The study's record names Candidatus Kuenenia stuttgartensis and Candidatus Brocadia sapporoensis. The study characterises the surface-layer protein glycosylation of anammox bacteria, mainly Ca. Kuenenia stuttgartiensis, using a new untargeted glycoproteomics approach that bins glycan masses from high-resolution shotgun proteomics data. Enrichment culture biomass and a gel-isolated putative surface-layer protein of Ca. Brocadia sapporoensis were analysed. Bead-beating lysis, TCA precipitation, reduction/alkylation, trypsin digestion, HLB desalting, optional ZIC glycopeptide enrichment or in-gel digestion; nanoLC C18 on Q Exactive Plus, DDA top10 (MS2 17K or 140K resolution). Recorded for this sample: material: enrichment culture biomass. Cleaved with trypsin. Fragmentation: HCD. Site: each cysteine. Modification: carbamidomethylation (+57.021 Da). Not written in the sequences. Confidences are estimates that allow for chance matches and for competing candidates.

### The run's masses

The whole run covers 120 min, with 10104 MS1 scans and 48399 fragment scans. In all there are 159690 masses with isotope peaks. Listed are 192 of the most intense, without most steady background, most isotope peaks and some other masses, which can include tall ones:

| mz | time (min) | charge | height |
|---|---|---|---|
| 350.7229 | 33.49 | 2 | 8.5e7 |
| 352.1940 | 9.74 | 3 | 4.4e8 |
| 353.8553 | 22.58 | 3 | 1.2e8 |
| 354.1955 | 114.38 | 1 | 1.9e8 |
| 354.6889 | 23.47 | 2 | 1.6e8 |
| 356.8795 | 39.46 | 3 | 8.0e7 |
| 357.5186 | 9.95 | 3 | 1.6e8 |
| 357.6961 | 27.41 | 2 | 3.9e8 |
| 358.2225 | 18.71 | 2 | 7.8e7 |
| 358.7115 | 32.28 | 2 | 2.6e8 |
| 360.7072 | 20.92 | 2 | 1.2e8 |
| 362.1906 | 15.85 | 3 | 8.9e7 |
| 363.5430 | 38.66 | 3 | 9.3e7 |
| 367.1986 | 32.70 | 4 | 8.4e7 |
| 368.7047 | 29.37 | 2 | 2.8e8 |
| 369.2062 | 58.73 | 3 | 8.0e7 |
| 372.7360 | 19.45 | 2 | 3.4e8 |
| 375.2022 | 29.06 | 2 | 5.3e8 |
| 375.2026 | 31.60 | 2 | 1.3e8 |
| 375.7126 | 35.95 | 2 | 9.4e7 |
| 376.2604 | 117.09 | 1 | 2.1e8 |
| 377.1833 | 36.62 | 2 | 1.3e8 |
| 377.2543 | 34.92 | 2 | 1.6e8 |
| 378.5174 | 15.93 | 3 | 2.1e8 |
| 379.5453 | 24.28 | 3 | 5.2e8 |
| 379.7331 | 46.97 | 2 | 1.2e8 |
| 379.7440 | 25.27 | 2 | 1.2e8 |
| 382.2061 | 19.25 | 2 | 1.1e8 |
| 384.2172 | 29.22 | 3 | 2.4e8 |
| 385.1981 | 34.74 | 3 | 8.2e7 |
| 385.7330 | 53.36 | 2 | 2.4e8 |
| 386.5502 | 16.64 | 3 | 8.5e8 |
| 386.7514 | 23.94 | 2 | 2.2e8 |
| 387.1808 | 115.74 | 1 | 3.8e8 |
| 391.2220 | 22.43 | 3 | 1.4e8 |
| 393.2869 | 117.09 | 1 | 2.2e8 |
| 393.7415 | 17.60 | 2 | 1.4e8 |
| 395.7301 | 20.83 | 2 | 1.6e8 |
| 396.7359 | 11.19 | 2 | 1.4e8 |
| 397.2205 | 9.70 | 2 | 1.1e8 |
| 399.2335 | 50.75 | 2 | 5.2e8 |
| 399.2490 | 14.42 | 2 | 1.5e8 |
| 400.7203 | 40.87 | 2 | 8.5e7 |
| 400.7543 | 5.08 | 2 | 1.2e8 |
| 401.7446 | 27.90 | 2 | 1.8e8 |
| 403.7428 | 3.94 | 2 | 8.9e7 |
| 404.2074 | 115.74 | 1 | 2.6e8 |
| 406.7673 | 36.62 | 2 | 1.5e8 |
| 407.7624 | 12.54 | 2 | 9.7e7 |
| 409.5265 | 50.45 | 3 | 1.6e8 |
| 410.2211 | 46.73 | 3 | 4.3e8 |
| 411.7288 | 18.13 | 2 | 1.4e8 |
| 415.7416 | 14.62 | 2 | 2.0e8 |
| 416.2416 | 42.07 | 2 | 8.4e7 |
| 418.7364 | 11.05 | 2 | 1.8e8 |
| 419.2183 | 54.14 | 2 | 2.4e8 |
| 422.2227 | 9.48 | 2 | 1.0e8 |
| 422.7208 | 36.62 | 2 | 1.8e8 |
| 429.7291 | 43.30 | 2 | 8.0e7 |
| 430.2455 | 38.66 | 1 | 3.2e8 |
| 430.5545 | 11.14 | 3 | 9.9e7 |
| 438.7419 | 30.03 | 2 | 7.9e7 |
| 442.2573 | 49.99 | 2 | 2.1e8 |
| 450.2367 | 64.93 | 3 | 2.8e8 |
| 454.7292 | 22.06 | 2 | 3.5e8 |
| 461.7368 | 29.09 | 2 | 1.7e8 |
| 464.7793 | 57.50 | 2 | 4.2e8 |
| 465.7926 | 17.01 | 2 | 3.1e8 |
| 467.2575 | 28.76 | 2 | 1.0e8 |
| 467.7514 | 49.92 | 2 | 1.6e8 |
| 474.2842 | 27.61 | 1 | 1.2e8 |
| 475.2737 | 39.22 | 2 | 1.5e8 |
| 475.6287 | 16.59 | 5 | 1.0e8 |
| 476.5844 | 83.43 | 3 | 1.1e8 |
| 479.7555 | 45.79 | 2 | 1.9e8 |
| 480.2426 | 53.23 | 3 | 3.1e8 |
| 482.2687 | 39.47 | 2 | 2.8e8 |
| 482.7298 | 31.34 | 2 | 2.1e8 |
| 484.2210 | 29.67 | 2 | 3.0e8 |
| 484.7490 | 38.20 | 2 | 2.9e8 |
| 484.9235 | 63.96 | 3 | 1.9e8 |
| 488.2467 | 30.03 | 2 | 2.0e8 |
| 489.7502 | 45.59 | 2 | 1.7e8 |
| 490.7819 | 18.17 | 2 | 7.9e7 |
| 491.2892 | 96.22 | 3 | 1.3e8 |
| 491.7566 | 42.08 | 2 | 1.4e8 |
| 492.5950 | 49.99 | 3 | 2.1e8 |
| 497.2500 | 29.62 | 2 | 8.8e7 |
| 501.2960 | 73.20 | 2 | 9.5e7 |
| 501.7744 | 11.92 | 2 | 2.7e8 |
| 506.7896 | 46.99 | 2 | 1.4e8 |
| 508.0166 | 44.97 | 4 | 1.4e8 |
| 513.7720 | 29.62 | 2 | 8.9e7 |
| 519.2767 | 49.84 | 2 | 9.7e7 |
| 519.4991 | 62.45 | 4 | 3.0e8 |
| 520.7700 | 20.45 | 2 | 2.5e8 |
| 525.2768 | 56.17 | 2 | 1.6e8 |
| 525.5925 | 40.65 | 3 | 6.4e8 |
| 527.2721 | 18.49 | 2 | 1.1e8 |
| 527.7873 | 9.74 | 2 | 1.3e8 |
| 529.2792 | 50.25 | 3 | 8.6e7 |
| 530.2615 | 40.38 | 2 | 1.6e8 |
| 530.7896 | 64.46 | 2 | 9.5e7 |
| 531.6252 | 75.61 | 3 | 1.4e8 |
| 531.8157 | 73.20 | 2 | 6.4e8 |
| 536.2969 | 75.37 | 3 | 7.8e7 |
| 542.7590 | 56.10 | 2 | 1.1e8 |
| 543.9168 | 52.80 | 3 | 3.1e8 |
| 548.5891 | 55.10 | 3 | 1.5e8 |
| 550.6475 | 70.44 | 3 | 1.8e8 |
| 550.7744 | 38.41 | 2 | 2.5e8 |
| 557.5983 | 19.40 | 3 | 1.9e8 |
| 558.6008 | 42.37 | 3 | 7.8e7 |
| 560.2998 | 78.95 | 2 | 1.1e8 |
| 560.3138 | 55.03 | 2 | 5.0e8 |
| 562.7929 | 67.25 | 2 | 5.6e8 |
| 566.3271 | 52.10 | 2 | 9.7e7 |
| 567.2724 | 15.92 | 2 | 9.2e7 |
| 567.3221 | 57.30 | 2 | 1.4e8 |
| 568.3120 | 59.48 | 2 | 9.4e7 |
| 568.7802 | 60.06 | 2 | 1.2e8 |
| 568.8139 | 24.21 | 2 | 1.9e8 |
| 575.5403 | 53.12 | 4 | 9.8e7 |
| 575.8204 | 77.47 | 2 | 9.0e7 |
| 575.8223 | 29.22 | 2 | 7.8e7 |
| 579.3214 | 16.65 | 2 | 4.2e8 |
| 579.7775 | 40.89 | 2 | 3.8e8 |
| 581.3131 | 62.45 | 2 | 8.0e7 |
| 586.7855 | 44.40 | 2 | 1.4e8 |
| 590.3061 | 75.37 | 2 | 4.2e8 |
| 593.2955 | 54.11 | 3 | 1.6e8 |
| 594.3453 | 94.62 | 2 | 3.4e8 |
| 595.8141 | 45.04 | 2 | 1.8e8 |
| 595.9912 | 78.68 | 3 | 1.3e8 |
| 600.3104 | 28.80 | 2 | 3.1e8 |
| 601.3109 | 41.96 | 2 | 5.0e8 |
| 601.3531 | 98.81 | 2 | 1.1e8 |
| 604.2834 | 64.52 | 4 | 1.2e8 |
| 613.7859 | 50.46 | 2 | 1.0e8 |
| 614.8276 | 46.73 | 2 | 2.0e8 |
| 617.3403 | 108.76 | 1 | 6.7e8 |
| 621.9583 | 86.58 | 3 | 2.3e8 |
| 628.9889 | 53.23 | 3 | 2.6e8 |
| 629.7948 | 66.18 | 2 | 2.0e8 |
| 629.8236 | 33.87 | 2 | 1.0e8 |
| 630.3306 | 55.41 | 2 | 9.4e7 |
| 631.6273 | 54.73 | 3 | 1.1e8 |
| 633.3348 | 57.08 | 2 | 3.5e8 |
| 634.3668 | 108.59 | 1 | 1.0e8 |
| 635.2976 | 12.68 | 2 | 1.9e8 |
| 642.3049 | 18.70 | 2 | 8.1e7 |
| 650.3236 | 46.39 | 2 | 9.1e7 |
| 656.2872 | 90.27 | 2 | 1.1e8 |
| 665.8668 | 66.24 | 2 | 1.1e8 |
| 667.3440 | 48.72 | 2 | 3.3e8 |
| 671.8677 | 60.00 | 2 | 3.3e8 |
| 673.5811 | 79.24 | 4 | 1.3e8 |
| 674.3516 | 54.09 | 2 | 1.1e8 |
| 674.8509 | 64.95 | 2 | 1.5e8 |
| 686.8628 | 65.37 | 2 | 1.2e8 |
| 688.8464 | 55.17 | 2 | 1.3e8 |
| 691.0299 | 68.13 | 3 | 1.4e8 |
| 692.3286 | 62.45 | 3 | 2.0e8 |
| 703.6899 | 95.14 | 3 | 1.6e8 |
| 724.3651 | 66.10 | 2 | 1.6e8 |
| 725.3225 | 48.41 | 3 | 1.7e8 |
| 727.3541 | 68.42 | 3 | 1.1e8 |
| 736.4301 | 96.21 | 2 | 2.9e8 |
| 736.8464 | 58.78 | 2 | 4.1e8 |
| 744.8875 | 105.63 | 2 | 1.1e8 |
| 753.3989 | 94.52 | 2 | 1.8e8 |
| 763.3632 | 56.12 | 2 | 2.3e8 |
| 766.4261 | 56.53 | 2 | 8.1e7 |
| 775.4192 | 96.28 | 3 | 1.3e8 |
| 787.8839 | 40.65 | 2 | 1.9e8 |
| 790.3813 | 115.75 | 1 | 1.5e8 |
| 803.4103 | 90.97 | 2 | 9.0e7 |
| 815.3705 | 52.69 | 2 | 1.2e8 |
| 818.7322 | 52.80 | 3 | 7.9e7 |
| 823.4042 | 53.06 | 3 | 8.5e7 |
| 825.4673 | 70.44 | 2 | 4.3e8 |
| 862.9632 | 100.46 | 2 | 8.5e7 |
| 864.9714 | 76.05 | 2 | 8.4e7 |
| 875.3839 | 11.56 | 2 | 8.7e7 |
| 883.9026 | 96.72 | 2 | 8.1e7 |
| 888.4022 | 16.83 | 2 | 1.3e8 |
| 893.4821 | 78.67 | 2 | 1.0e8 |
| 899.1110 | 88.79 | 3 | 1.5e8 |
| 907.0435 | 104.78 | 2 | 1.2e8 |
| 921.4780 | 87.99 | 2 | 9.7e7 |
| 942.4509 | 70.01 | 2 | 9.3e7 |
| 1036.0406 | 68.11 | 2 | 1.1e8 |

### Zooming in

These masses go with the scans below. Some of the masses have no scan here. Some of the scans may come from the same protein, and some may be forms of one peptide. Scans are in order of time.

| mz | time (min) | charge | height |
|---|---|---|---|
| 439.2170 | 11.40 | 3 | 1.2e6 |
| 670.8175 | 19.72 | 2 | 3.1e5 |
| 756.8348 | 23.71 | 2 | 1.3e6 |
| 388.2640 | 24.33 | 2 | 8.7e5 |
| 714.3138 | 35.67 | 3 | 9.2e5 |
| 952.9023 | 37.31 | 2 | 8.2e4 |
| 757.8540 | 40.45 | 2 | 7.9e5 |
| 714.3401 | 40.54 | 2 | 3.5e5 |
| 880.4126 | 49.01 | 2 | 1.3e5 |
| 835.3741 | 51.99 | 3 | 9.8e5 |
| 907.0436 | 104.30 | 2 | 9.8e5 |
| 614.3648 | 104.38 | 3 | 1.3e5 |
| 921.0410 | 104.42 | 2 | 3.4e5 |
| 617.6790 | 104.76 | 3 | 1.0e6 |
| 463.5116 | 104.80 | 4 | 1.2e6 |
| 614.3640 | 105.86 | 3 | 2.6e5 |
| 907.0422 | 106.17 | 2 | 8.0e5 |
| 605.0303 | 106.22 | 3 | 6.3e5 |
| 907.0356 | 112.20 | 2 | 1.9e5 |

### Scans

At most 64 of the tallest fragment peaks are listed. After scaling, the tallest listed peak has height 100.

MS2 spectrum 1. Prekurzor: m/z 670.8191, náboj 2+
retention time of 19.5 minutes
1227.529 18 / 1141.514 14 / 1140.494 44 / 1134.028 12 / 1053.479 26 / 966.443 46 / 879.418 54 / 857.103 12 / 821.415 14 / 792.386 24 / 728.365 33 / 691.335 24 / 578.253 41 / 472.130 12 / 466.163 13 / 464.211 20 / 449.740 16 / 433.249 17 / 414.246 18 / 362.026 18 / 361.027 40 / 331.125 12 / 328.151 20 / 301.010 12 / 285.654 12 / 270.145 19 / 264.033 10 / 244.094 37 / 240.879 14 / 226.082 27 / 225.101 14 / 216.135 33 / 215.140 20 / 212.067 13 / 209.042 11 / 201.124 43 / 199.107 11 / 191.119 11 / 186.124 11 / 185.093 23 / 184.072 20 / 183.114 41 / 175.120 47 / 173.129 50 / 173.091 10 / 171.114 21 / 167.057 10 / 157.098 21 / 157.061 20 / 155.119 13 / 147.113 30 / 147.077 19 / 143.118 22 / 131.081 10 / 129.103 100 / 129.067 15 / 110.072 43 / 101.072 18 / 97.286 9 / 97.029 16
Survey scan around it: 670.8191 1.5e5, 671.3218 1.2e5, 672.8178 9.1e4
Best match: LSSSSSTLNSSDR
Confidence in the match: very high, 99%
Protein: S-layer protein (KSMBR1_1301, A0A2C9CDZ7, Kuenenia stuttgartiensis)
Ion assignments:
173.129,a2
175.120,y1
183.114,b2-18
201.124,b2
270.145,b3-18
464.211,y4
578.253,y5
691.335,y6
792.386,y7
879.418,y8
966.443,y9
1053.479,y10
1140.494,y11
1227.529,y12

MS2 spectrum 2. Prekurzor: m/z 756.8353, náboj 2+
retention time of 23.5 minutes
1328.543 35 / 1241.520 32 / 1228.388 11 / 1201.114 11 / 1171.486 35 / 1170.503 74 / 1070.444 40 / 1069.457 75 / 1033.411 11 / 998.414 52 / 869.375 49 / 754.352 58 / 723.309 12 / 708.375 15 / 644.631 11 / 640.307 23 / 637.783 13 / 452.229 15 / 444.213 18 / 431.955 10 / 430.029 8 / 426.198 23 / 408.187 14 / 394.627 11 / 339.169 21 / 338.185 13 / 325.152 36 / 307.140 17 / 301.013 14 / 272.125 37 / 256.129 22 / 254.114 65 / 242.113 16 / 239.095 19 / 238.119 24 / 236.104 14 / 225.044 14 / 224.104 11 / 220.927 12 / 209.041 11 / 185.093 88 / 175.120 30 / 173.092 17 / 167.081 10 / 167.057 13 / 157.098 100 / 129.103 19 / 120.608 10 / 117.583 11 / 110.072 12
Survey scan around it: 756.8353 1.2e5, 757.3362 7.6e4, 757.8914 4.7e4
Best match: SPSATAEDNSTNYR
Confidence in the match: very high, 99%
Protein: S-layer protein (KSMBR1_1301, A0A2C9CDZ7, Kuenenia stuttgartiensis)
Ion assignments:
157.098,a2
167.081,b2-18
173.092,internal AT
175.120,y1
185.093,b2
238.119,internal PSA-18
254.114,b3-18
256.129,internal PSA
272.125,b3
325.152,b4-18
338.185,y2
426.198,b5-18
444.213,b5
452.229,y3
640.307,y5
754.352,y6
869.375,y7
998.414,y8
1069.457,y9
1170.503,y10
1241.520,y11

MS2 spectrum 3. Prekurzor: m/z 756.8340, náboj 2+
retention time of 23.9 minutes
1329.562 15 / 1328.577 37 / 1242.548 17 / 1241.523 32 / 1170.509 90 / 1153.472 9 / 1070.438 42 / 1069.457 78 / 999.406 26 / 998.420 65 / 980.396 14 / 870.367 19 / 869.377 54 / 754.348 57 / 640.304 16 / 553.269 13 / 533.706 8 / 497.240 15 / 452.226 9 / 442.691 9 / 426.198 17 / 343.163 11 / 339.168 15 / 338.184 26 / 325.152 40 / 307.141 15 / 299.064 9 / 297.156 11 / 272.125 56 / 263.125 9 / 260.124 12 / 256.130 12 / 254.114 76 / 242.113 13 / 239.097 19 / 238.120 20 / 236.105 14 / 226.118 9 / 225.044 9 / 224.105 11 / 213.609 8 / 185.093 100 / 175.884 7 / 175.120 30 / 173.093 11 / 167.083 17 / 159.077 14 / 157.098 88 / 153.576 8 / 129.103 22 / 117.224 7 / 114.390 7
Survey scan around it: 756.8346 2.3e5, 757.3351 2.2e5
Same precursor as scan 2 and at about the same time. Shared peaks include scan 2's y2, y3, y5, y6, y7, y8, y9 and y10.
Best match: SPSATAEDNSTNYR
Confidence in the match: very high, 99%
Protein: S-layer protein (KSMBR1_1301, A0A2C9CDZ7, Kuenenia stuttgartiensis)
Ion assignments:
157.098,a2
159.077,internal SA
167.083,b2-18
173.093,internal AT
175.120,y1
185.093,b2
238.120,internal PSA-18
242.113,internal SAT-18
254.114,b3-18
256.130,internal PSA
260.124,internal SAT
272.125,b3
325.152,b4-18
338.184,y2
343.163,b4
426.198,b5-18
452.226,y3
497.240,b6-18
553.269,y4
640.304,y5
754.348,y6
869.377,y7
998.420,y8
1069.457,y9
1153.472,y10-17
1170.509,y10
1328.577,y12

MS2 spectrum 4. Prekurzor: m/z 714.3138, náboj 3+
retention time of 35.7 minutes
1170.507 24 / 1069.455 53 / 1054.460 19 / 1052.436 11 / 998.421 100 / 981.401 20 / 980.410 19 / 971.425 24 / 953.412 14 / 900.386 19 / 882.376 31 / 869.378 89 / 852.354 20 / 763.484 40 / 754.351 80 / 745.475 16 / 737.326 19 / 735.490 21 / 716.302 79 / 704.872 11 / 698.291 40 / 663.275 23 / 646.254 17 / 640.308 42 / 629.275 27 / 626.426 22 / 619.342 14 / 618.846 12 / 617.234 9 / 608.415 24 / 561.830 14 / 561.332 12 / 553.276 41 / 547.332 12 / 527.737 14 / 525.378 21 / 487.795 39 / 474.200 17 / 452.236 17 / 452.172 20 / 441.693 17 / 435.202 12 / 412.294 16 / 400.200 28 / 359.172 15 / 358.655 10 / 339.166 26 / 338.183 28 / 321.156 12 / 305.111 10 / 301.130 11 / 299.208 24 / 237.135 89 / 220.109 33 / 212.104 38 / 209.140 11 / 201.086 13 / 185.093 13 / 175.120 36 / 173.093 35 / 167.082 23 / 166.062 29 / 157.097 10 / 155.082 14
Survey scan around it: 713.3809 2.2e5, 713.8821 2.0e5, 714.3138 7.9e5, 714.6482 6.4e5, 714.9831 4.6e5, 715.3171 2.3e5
Compared with scan 2, this peptide measures about 628.26 Da heavier. Shared peaks include that scan's y1, y2, y5, y6, y7, y8, y9 and y10. Shifted by that mass: scan 2's b3 to 900.386 (b8 here).
Best match: VHYNDSPSATAEDNSTNYR
Confidence in the match: very high, 99%
Protein: S-layer protein (KSMBR1_1301, A0A2C9CDZ7, Kuenenia stuttgartiensis)
Ion assignments:
155.082,internal AT-18
157.097,internal SP-28
167.082,internal SP-18
173.093,internal AT
175.120,y1
185.093,internal SP
201.086,internal AE
209.140,a2
237.135,b2
301.130,internal HY
321.156,y2-17
338.183,y2
358.655,b6(2+)
400.200,b3
435.202,y3-17
441.693,b8-18(2+)
527.737,b10-18(2+)
553.276,y4
629.275,b5
640.308,y5
698.291,b6-18
716.302,b6
737.326,y6-17
754.351,y6
852.354,y7-17
869.378,y7
882.376,b8-18
900.386,b8
953.412,b9-18
971.425,b9
980.410,y8-18
981.401,y8-17
998.421,y8
1052.436,y9-17
1054.460,b10-18
1069.455,y9
1170.507,y10

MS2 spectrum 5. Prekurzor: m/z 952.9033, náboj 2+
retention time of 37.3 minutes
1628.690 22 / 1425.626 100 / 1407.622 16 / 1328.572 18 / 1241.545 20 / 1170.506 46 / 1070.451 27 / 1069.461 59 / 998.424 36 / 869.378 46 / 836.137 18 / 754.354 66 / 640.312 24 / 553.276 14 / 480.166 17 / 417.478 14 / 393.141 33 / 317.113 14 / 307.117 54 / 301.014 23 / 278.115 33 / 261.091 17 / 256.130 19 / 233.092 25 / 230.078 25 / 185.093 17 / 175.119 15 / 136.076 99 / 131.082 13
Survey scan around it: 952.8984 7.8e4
Relative to scan 4, the neutral mass is about 236.13 Da lighter. Recurring here: that scan's y1, y4, y5, y6, y7, y8, y9 and y10. Shifted by that mass: that scan's b5 to 393.141 (b3 here).
Best match: YNDSPSATAEDNSTNYR
Confidence in the match: very high, 99%
Protein: S-layer protein (KSMBR1_1301, A0A2C9CDZ7, Kuenenia stuttgartiensis)
Ion assignments:
136.076,imm(Y)
175.119,y1
185.093,internal SP
230.078,internal ND
256.130,internal PSA
261.091,b2-17
278.115,b2
393.141,b3
553.276,y4
640.312,y5
754.354,y6
869.378,y7
998.424,y8
1069.461,y9
1170.506,y10
1241.545,y11
1328.572,y12
1407.622,y13-18
1425.626,y13

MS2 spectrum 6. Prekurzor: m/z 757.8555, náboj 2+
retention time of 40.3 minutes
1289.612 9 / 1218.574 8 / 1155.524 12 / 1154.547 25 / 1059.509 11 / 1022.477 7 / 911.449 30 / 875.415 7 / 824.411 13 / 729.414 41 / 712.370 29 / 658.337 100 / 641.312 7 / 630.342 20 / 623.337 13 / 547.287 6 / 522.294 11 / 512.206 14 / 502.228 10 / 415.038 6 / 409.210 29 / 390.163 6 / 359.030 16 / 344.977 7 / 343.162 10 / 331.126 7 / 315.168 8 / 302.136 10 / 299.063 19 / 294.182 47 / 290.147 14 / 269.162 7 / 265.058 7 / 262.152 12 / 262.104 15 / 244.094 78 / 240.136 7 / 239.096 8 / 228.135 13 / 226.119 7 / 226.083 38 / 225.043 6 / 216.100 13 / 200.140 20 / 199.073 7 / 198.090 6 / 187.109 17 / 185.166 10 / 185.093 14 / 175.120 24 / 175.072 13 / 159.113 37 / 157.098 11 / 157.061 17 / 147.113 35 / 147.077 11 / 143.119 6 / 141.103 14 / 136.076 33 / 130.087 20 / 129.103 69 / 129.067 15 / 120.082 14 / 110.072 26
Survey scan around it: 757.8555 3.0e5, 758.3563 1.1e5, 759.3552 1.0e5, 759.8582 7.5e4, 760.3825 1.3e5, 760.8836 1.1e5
Best match: SSSVDQSSNTIDFK
Confidence in the match: very high, 99%
Protein: S-layer protein (KSMBR1_1301, A0A2C9CDZ7, Kuenenia stuttgartiensis)
Ion assignments:
120.082,imm(F)
129.103,y1-18
130.087,y1-17
147.077,a2
147.113,y1
157.061,b2-18
175.072,b2
244.094,b3-18
262.104,b3
294.182,y2
302.136,internal SVD
331.126,internal DQS
343.162,b4-18
390.163,internal SSNT
409.210,y3
522.294,y4
623.337,y5
824.411,y7
911.449,y8
1022.477,y9-17
1154.547,y10

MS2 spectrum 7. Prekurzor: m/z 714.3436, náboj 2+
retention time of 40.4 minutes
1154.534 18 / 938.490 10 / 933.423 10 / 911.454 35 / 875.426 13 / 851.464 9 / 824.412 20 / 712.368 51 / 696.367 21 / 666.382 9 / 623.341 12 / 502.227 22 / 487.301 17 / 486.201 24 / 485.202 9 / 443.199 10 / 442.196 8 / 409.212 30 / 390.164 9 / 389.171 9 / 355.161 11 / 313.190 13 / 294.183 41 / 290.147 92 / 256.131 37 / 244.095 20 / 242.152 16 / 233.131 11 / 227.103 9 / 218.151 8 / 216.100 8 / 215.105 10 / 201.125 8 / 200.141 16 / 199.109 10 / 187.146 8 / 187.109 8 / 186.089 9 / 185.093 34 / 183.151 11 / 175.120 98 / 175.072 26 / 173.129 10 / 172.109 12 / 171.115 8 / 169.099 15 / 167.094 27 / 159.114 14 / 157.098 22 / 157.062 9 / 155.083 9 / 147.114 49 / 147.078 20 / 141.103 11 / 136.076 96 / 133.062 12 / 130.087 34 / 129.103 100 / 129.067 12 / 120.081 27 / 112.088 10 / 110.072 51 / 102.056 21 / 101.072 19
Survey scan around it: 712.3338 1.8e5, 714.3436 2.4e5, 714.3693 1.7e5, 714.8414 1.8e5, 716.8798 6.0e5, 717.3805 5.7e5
Compared with scan 6, the neutral mass is about 87.02 Da lighter. The peaks in common include that scan's b2, y1, y2, y3, y5, y7, y8 and y10.
Best match: SSVDQSSNTIDFK
Confidence in the match: very high, 99%
Protein: S-layer protein (KSMBR1_1301, A0A2C9CDZ7, Kuenenia stuttgartiensis)
Ion assignments:
101.072,imm(Q)
120.081,imm(F)
129.103,y1-18
130.087,y1-17
147.078,a2
147.114,y1
157.062,b2-18
175.072,b2
256.131,b3-18
294.183,y2
389.171,b4
390.164,internal SSNT
409.212,y3
623.341,y5
824.412,y7
911.454,y8
1154.534,y10

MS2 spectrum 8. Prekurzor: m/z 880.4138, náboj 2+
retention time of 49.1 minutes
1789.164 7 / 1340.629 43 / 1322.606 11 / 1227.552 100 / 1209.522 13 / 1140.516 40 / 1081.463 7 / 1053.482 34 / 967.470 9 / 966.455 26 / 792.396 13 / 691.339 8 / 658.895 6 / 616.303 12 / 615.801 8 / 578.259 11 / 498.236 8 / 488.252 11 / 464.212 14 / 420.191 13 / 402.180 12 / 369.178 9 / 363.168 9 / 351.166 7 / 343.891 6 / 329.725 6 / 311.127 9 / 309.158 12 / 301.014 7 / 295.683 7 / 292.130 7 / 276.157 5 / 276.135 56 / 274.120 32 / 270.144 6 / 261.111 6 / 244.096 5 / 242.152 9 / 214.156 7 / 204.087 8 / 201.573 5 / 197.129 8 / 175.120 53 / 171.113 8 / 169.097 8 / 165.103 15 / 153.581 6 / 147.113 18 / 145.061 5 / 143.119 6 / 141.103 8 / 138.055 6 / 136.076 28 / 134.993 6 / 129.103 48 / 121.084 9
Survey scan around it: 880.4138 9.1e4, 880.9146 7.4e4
Compared with scan 1, the neutral mass is about 419.19 Da heavier. Recurring here: that scan's y4, y5, y6, y7, y9, y10, y11 and y12.
Best match: GSFQLSSSSSTLNSSDR
Confidence in the match: very high, 99%
Protein: S-layer protein (KSMBR1_1301, A0A2C9CDZ7, Kuenenia stuttgartiensis)
Ion assignments:
145.061,b2
175.120,y1
214.156,internal QL-28
242.152,internal QL
274.120,b3-18
276.135,internal FQ
292.130,b3
363.168,internal SFQ
402.180,b4-18
420.191,b4
464.212,y4
578.259,y5
691.339,y6
792.396,y7
966.455,y9
1053.482,y10
1140.516,y11
1209.522,y12-18
1227.552,y12
1322.606,y13-18
1340.629,y13

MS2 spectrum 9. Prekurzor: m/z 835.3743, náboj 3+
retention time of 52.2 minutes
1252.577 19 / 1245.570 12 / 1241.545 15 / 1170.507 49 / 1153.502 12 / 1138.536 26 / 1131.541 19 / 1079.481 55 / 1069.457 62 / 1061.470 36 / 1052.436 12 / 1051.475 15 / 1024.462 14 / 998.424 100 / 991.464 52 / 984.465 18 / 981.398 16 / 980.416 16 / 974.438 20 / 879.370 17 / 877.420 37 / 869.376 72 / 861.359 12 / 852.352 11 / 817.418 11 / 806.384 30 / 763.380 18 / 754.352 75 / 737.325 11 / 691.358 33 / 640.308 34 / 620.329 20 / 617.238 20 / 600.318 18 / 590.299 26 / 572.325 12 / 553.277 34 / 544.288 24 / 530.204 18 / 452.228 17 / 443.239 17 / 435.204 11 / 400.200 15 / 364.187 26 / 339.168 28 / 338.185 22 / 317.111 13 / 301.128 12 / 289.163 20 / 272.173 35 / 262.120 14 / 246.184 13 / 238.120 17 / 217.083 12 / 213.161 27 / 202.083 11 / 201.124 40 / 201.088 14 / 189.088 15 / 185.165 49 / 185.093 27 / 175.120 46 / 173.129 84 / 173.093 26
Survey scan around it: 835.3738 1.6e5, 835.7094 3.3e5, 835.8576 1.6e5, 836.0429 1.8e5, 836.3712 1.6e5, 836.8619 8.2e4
Compared with scan 4, the neutral mass is about 363.18 Da heavier. Recurring here: that scan's y2, y4, y5, y6, y7, y8, y9 and y10. Moved by the same mass: that scan's b2 to 600.318 (b5 here), b3 to 763.380 (b6 here), b6 to 1079.481 (b9 here).
Best match: SIYVHYNDSPSATAEDNSTNYR
Confidence in the match: very high, 99%
Protein: S-layer protein (KSMBR1_1301, A0A2C9CDZ7, Kuenenia stuttgartiensis)
Ion assignments:
173.093,internal AT
173.129,a2
175.120,y1
185.093,internal SP
189.088,internal ST
201.088,internal AE
201.124,b2
202.083,internal NS
301.128,internal HY
317.111,internal NDS
338.185,y2
364.187,b3
400.200,internal YVH
435.204,y3-17
452.228,y3
530.204,internal HYND
553.277,y4
572.325,a5
600.318,b5
640.308,y5
737.325,y6-17
754.352,y6
763.380,b6
852.352,y7-17
869.376,y7
877.420,b7
974.438,b8-18
980.416,y8-18
981.398,y8-17
998.424,y8
1052.436,y9-17
1061.470,b9-18
1069.457,y9
1079.481,b9
1170.507,y10
1241.545,y11
1245.570,b11-18

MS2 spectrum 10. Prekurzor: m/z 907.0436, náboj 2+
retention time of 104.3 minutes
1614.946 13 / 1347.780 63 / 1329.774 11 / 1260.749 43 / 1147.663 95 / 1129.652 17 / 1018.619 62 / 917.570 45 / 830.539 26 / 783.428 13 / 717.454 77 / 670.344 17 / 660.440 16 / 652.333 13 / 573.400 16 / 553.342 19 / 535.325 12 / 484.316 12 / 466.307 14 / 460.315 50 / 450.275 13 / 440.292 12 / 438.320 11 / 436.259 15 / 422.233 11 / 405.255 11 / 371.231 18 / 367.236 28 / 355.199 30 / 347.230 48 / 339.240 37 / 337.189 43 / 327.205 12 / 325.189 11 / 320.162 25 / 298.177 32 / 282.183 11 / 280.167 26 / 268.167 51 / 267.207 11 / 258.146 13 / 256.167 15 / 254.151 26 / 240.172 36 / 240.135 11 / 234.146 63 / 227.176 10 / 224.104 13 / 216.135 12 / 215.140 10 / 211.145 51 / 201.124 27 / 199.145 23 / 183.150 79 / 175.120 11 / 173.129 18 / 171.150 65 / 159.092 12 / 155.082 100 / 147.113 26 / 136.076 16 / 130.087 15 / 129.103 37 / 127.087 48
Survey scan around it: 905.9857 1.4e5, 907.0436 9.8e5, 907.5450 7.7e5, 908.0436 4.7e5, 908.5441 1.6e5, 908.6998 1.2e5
Best match: VVGPLSIETSIGSLLLSK
Confidence in the match: very high, 99%
Protein: S-layer protein (KSMBR1_1301, A0A2C9CDZ7, Kuenenia stuttgartiensis)
Ion assignments:
127.087,internal GP-28
129.103,y1-18
130.087,y1-17
147.113,y1
155.082,internal GP
171.150,a2
173.129,internal LS-28
183.150,internal PL-28
199.145,b2
201.124,internal LS
211.145,internal PL
216.135,y2-18
227.176,internal LL
234.146,y2
240.135,internal SIG-18
254.151,internal VGP
256.167,b3
258.146,internal SIG
268.167,internal GPL
280.167,internal PLS-18
298.177,internal PLS
347.230,y3
355.199,internal GPLS
367.236,internal VGPL
371.231,internal IGSL
460.315,y4
466.307,b5
535.325,b6-18
553.342,b6
573.400,y5
717.454,y7
830.539,y8
917.570,y9
1018.619,y10
1129.652,y11-18
1147.663,y11
1260.749,y12
1329.774,y13-18
1347.780,y13
1614.946,y16

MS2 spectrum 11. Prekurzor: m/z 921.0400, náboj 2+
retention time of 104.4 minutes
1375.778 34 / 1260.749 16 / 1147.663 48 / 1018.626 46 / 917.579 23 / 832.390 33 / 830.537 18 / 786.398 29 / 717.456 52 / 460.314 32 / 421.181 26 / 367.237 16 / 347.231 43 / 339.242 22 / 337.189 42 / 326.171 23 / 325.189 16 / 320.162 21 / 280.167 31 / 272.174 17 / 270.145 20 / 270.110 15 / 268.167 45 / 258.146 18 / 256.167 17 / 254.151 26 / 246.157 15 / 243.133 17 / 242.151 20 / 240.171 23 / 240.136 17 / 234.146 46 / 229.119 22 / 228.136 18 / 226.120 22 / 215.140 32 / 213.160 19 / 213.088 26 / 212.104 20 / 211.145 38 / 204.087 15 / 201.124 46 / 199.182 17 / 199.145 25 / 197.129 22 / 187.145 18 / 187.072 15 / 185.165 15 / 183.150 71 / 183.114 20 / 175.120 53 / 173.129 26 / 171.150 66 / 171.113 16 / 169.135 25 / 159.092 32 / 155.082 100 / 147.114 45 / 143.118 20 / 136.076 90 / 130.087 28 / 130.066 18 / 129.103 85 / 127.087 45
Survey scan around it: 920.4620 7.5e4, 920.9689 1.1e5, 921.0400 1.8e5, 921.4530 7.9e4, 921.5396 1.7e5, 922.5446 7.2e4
Relative to scan 10, the neutral mass is about 27.99 Da heavier. Recurring here: scan 10's y3, y4, y7, y8, y9, y10, y11 and y12. Moved by the same mass: that scan's y13 to 1375.778.
Best match: VVGPLS[+27.9949]IETSIGSLLLSK
Confidence in the match: high, 90%
Protein: S-layer protein (KSMBR1_1301, A0A2C9CDZ7, Kuenenia stuttgartiensis)
Ion assignments:
129.103,y1-18
130.087,y1-17
147.114,y1
171.150,a2
199.145,b2
234.146,y2
240.136,internal SIG-18
254.151,internal VGP
256.167,b3
258.146,internal SIG
268.167,internal GPL
326.171,internal PLS[+27.9949]
347.231,y3
367.237,internal VGPL
460.314,y4
717.456,y7
830.537,y8
917.579,y9
1018.626,y10
1147.663,y11
1260.749,y12
1375.778,y13

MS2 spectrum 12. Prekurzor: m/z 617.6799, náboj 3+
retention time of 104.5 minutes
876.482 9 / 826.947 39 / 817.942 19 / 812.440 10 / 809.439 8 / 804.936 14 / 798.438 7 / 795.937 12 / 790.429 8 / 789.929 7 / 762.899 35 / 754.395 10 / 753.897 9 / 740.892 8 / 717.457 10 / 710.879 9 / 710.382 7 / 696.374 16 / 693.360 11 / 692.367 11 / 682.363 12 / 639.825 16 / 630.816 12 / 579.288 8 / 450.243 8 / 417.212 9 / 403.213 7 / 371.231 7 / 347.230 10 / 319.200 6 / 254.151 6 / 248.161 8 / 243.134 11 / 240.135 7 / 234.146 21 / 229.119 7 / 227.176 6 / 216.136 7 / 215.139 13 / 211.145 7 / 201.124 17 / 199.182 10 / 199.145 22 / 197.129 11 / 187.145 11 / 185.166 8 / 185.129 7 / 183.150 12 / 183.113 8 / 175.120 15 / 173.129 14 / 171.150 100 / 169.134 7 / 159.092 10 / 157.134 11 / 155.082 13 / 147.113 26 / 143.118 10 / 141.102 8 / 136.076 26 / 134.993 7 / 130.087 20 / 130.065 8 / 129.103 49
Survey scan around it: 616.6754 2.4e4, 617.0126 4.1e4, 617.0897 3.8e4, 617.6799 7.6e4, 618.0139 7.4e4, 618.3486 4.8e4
Best match: VVGPLSIETSIGSLLLSK plus a calcium ion in place of two protons (+37.947 Da), site not determined
Confidence in the match: low, 40%
Close rivals: another sequence or form (low, 60%)
Protein: S-layer protein (KSMBR1_1301, A0A2C9CDZ7, Kuenenia stuttgartiensis), if the peptide is right
Ion assignments:
129.103,y1-18
130.087,y1-17
147.113,y1
171.150,a2
199.145,b2
216.136,y2-18
234.146,y2
254.151,internal VGP
347.230,y3
371.231,internal IGSL
717.457,y7
789.929,y15-17(2+)
790.429,y15-17(2+) iso1
798.438,y15(2+)
817.942,y16-18(2+)
826.947,y16(2+)
876.482,y17(2+)

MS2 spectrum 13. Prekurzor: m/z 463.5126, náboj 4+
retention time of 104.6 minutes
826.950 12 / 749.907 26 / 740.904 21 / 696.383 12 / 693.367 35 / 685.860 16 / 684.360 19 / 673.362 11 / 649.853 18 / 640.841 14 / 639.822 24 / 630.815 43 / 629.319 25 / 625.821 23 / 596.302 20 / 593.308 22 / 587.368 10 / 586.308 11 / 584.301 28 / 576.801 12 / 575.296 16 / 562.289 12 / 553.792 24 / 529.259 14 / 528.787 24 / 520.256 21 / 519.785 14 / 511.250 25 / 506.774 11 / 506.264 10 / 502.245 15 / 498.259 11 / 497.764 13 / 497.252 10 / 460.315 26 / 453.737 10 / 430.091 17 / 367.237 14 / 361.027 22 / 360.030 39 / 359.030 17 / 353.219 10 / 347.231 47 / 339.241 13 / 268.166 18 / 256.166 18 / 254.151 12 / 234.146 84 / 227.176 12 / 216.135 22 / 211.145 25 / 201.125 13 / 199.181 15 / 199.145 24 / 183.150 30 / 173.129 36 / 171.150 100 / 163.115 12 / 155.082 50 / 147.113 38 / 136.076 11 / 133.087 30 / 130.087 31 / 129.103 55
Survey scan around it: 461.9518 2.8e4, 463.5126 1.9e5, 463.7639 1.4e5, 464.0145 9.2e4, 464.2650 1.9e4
Compared with scan 10, the neutral mass is about 37.95 Da heavier. Shared peaks include that scan's b2, b3, y1, y2, y3 and y4.
Best match: VVGPLSIETSIGSLLLSK with a calcium ion in place of two protons (+37.947 Da) (unlocalised)
Confidence in the match: high, 90%
Protein: S-layer protein (KSMBR1_1301, A0A2C9CDZ7, Kuenenia stuttgartiensis)
Ion assignments:
129.103,y1-18
130.087,y1-17
147.113,y1
155.082,internal GP
171.150,a2
173.129,internal LS-28
183.150,internal PL-28
199.145,b2
199.181,internal LL-28
201.125,internal LS
211.145,internal PL
216.135,y2-18
227.176,internal LL
234.146,y2
254.151,internal VGP
256.166,b3
268.166,internal GPL
347.231,y3
353.219,b4
367.237,internal VGPL
460.315,y4
584.301,y11-18(2+)
593.308,y11(2+)
640.841,y12-18(2+)
649.853,y12(2+)
684.360,y13-18(2+)
693.367,y13(2+)
740.904,y14-18(2+)
749.907,y14(2+)
826.950,y16(2+)

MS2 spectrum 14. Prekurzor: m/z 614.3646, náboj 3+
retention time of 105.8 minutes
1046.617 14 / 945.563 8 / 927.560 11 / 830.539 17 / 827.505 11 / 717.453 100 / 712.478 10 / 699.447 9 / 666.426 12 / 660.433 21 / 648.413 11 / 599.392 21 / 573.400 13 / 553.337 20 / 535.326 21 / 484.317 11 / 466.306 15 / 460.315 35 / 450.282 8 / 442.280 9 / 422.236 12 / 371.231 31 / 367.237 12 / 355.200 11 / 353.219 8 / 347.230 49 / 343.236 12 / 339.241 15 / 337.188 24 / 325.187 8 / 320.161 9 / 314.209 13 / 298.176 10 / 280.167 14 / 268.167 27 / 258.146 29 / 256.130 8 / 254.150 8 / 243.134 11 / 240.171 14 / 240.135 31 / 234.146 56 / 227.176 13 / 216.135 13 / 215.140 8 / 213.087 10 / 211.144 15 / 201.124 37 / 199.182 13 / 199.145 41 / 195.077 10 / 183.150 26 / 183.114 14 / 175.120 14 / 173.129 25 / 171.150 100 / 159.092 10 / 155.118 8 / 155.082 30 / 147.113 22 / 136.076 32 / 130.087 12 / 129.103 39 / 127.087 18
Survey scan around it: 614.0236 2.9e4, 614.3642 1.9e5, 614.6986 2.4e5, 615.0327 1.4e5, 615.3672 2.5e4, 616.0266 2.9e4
Same neutral mass as scan 11, in a different charge state. A modification may sit on another residue here, which would move the fragments between the two sites. Shared peaks include scan 11's b2, y1, y2, y3, y4, y7 and y8.
Best match: VVGPLSIETS[+27.9949]IGSLLLSK
Confidence in the match: high, 90%
Protein: S-layer protein (KSMBR1_1301, A0A2C9CDZ7, Kuenenia stuttgartiensis)
Ion assignments:
127.087,internal GP-28
129.103,y1-18
130.087,y1-17
147.113,y1
155.082,internal GP
171.150,a2
173.129,internal LS-28
183.114,internal LS-18
183.150,internal PL-28
199.145,b2
199.182,internal LL-28
201.124,internal LS
211.144,internal PL
215.140,internal IE-28
216.135,y2-18
227.176,internal LL
234.146,y2
240.135,internal IGS-18
243.134,internal IE
254.150,internal VGP
258.146,internal IGS
268.167,internal GPL
280.167,internal PLS-18
298.176,internal PLS
314.209,internal LSI
347.230,y3
353.219,b4
355.200,internal GPLS
367.237,internal VGPL
371.231,internal IGSL
460.315,y4
466.306,b5
535.326,b6-18
553.337,b6
573.400,y5
648.413,b7-18
660.433,y6
666.426,b7
699.447,y7-18
717.453,y7
830.539,y8
927.560,y9-18
945.563,y9
1046.617,y10

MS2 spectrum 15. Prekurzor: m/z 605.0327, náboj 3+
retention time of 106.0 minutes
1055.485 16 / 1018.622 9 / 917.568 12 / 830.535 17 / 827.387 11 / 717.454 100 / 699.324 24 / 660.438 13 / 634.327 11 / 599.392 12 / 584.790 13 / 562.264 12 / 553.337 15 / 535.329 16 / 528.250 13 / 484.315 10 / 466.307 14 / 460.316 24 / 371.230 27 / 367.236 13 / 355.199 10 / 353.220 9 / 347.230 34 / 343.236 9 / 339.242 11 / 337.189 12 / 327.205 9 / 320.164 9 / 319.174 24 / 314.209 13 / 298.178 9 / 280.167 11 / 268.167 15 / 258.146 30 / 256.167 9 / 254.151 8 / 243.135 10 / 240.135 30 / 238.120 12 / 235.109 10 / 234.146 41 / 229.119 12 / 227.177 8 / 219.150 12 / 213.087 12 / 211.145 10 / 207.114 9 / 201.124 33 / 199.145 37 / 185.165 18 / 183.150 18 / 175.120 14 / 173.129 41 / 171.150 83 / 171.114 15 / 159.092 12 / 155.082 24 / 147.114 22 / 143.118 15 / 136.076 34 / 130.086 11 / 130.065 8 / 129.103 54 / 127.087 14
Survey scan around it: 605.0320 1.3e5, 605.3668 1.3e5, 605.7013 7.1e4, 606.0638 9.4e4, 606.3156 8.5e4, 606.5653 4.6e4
The same neutral mass as scan 10, in a different charge state, but 2 min later. Shared peaks include scan 10's y1, y2, y3, y4, y7, y8, y9 and y10.
Best match: VVGPLSIETSIGSLLLSK
Confidence in the match: very high, 99%
Protein: S-layer protein (KSMBR1_1301, A0A2C9CDZ7, Kuenenia stuttgartiensis)
Ion assignments:
129.103,y1-18
130.086,y1-17
147.114,y1
171.150,a2
199.145,b2
234.146,y2
240.135,internal SIG-18
254.151,internal VGP
256.167,b3
258.146,internal SIG
268.167,internal GPL
280.167,internal PLS-18
298.178,internal PLS
314.209,internal LSI
347.230,y3
353.220,b4
355.199,internal GPLS
367.236,internal VGPL
371.230,internal IGSL
460.316,y4
466.307,b5
535.329,b6-18
553.337,b6
660.438,y6
717.454,y7
830.535,y8
917.568,y9
1018.622,y10

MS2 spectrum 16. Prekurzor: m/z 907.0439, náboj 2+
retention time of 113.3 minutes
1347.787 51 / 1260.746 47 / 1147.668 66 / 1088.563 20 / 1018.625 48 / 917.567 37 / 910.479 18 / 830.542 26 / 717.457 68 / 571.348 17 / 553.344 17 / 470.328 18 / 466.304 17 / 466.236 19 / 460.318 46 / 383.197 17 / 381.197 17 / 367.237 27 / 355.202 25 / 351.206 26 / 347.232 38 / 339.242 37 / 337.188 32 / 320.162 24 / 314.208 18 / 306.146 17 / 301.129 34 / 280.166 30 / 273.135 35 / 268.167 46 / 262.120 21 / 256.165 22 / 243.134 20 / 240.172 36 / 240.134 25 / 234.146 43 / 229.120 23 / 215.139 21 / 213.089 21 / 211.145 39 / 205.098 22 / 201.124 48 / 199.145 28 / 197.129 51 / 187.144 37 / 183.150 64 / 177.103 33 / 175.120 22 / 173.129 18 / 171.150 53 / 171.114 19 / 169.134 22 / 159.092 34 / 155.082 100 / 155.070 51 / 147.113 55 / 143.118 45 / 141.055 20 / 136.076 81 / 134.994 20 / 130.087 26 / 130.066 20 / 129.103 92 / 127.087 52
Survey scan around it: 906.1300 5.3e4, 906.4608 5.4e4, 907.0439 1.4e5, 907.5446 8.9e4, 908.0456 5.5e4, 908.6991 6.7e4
The same precursor as scan 10, but 9 min later. Recurring here: that scan's y4, y7, y8, y9, y10, y11, y12 and y13.
Best match: VVGPLSIETSIGSLLLSK
Confidence in the match: very high, 99%
Protein: S-layer protein (KSMBR1_1301, A0A2C9CDZ7, Kuenenia stuttgartiensis)
Ion assignments:
129.103,y1-18
130.087,y1-17
147.113,y1
171.150,a2
199.145,b2
234.146,y2
256.165,b3
268.167,internal GPL
314.208,internal LSI
347.232,y3
355.202,internal GPLS
367.237,internal VGPL
460.318,y4
466.304,b5
553.344,b6
717.457,y7
830.542,y8
917.567,y9
1018.625,y10
1147.668,y11
1260.746,y12
1347.787,y13

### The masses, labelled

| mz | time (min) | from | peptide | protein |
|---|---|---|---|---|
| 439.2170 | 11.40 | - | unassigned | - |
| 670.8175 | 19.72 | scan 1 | LSSSSSTLNSSDR | S-layer protein (A0A2C9CDZ7) |
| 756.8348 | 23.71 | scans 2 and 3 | SPSATAEDNSTNYR | S-layer protein (A0A2C9CDZ7) |
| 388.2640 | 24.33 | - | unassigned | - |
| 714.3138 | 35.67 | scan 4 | VHYNDSPSATAEDNSTNYR | S-layer protein (A0A2C9CDZ7) |
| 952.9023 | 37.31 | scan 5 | YNDSPSATAEDNSTNYR | S-layer protein (A0A2C9CDZ7) |
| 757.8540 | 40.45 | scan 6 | SSSVDQSSNTIDFK | S-layer protein (A0A2C9CDZ7) |
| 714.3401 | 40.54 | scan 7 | SSVDQSSNTIDFK | S-layer protein (A0A2C9CDZ7) |
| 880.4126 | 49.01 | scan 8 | GSFQLSSSSSTLNSSDR | S-layer protein (A0A2C9CDZ7) |
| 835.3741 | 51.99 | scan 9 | SIYVHYNDSPSATAEDNSTNYR | S-layer protein (A0A2C9CDZ7) |
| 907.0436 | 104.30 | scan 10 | VVGPLSIETSIGSLLLSK | S-layer protein (A0A2C9CDZ7) |
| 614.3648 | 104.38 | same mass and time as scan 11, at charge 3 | VVGPLS[+27.9949]IETSIGSLLLSK | S-layer protein (A0A2C9CDZ7) |
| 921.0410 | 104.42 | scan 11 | VVGPLS[+27.9949]IETSIGSLLLSK | S-layer protein (A0A2C9CDZ7) |
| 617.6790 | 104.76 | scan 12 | VVGPLSIETSIGSLLLSK with a calcium ion in place of two protons (+37.947 Da); the site is not settled (only a guess) | S-layer protein (A0A2C9CDZ7), if the peptide is right |
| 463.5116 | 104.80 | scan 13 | VVGPLSIETSIGSLLLSK, carrying a calcium ion in place of two protons (+37.947 Da) at an undetermined site | S-layer protein (A0A2C9CDZ7) |
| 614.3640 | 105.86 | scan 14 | VVGPLSIETS[+27.9949]IGSLLLSK | S-layer protein (A0A2C9CDZ7) |
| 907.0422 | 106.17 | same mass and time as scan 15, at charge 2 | VVGPLSIETSIGSLLLSK | S-layer protein (A0A2C9CDZ7) |
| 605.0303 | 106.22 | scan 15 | VVGPLSIETSIGSLLLSK | S-layer protein (A0A2C9CDZ7) |
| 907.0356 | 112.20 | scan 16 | VVGPLSIETSIGSLLLSK | S-layer protein (A0A2C9CDZ7) |

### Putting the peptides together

- Scans 1, 2, 3, 4, 5, 6, 7, 8, 9, 10, 11, 13, 14, 15 and 16: 9 peptides of S-layer protein (KSMBR1_1301, A0A2C9CDZ7, Kuenenia stuttgartiensis). These scans cover residues 960-973, 986-1002 and 1010-1049 of its 1591 residues. Scan 12 may belong here too.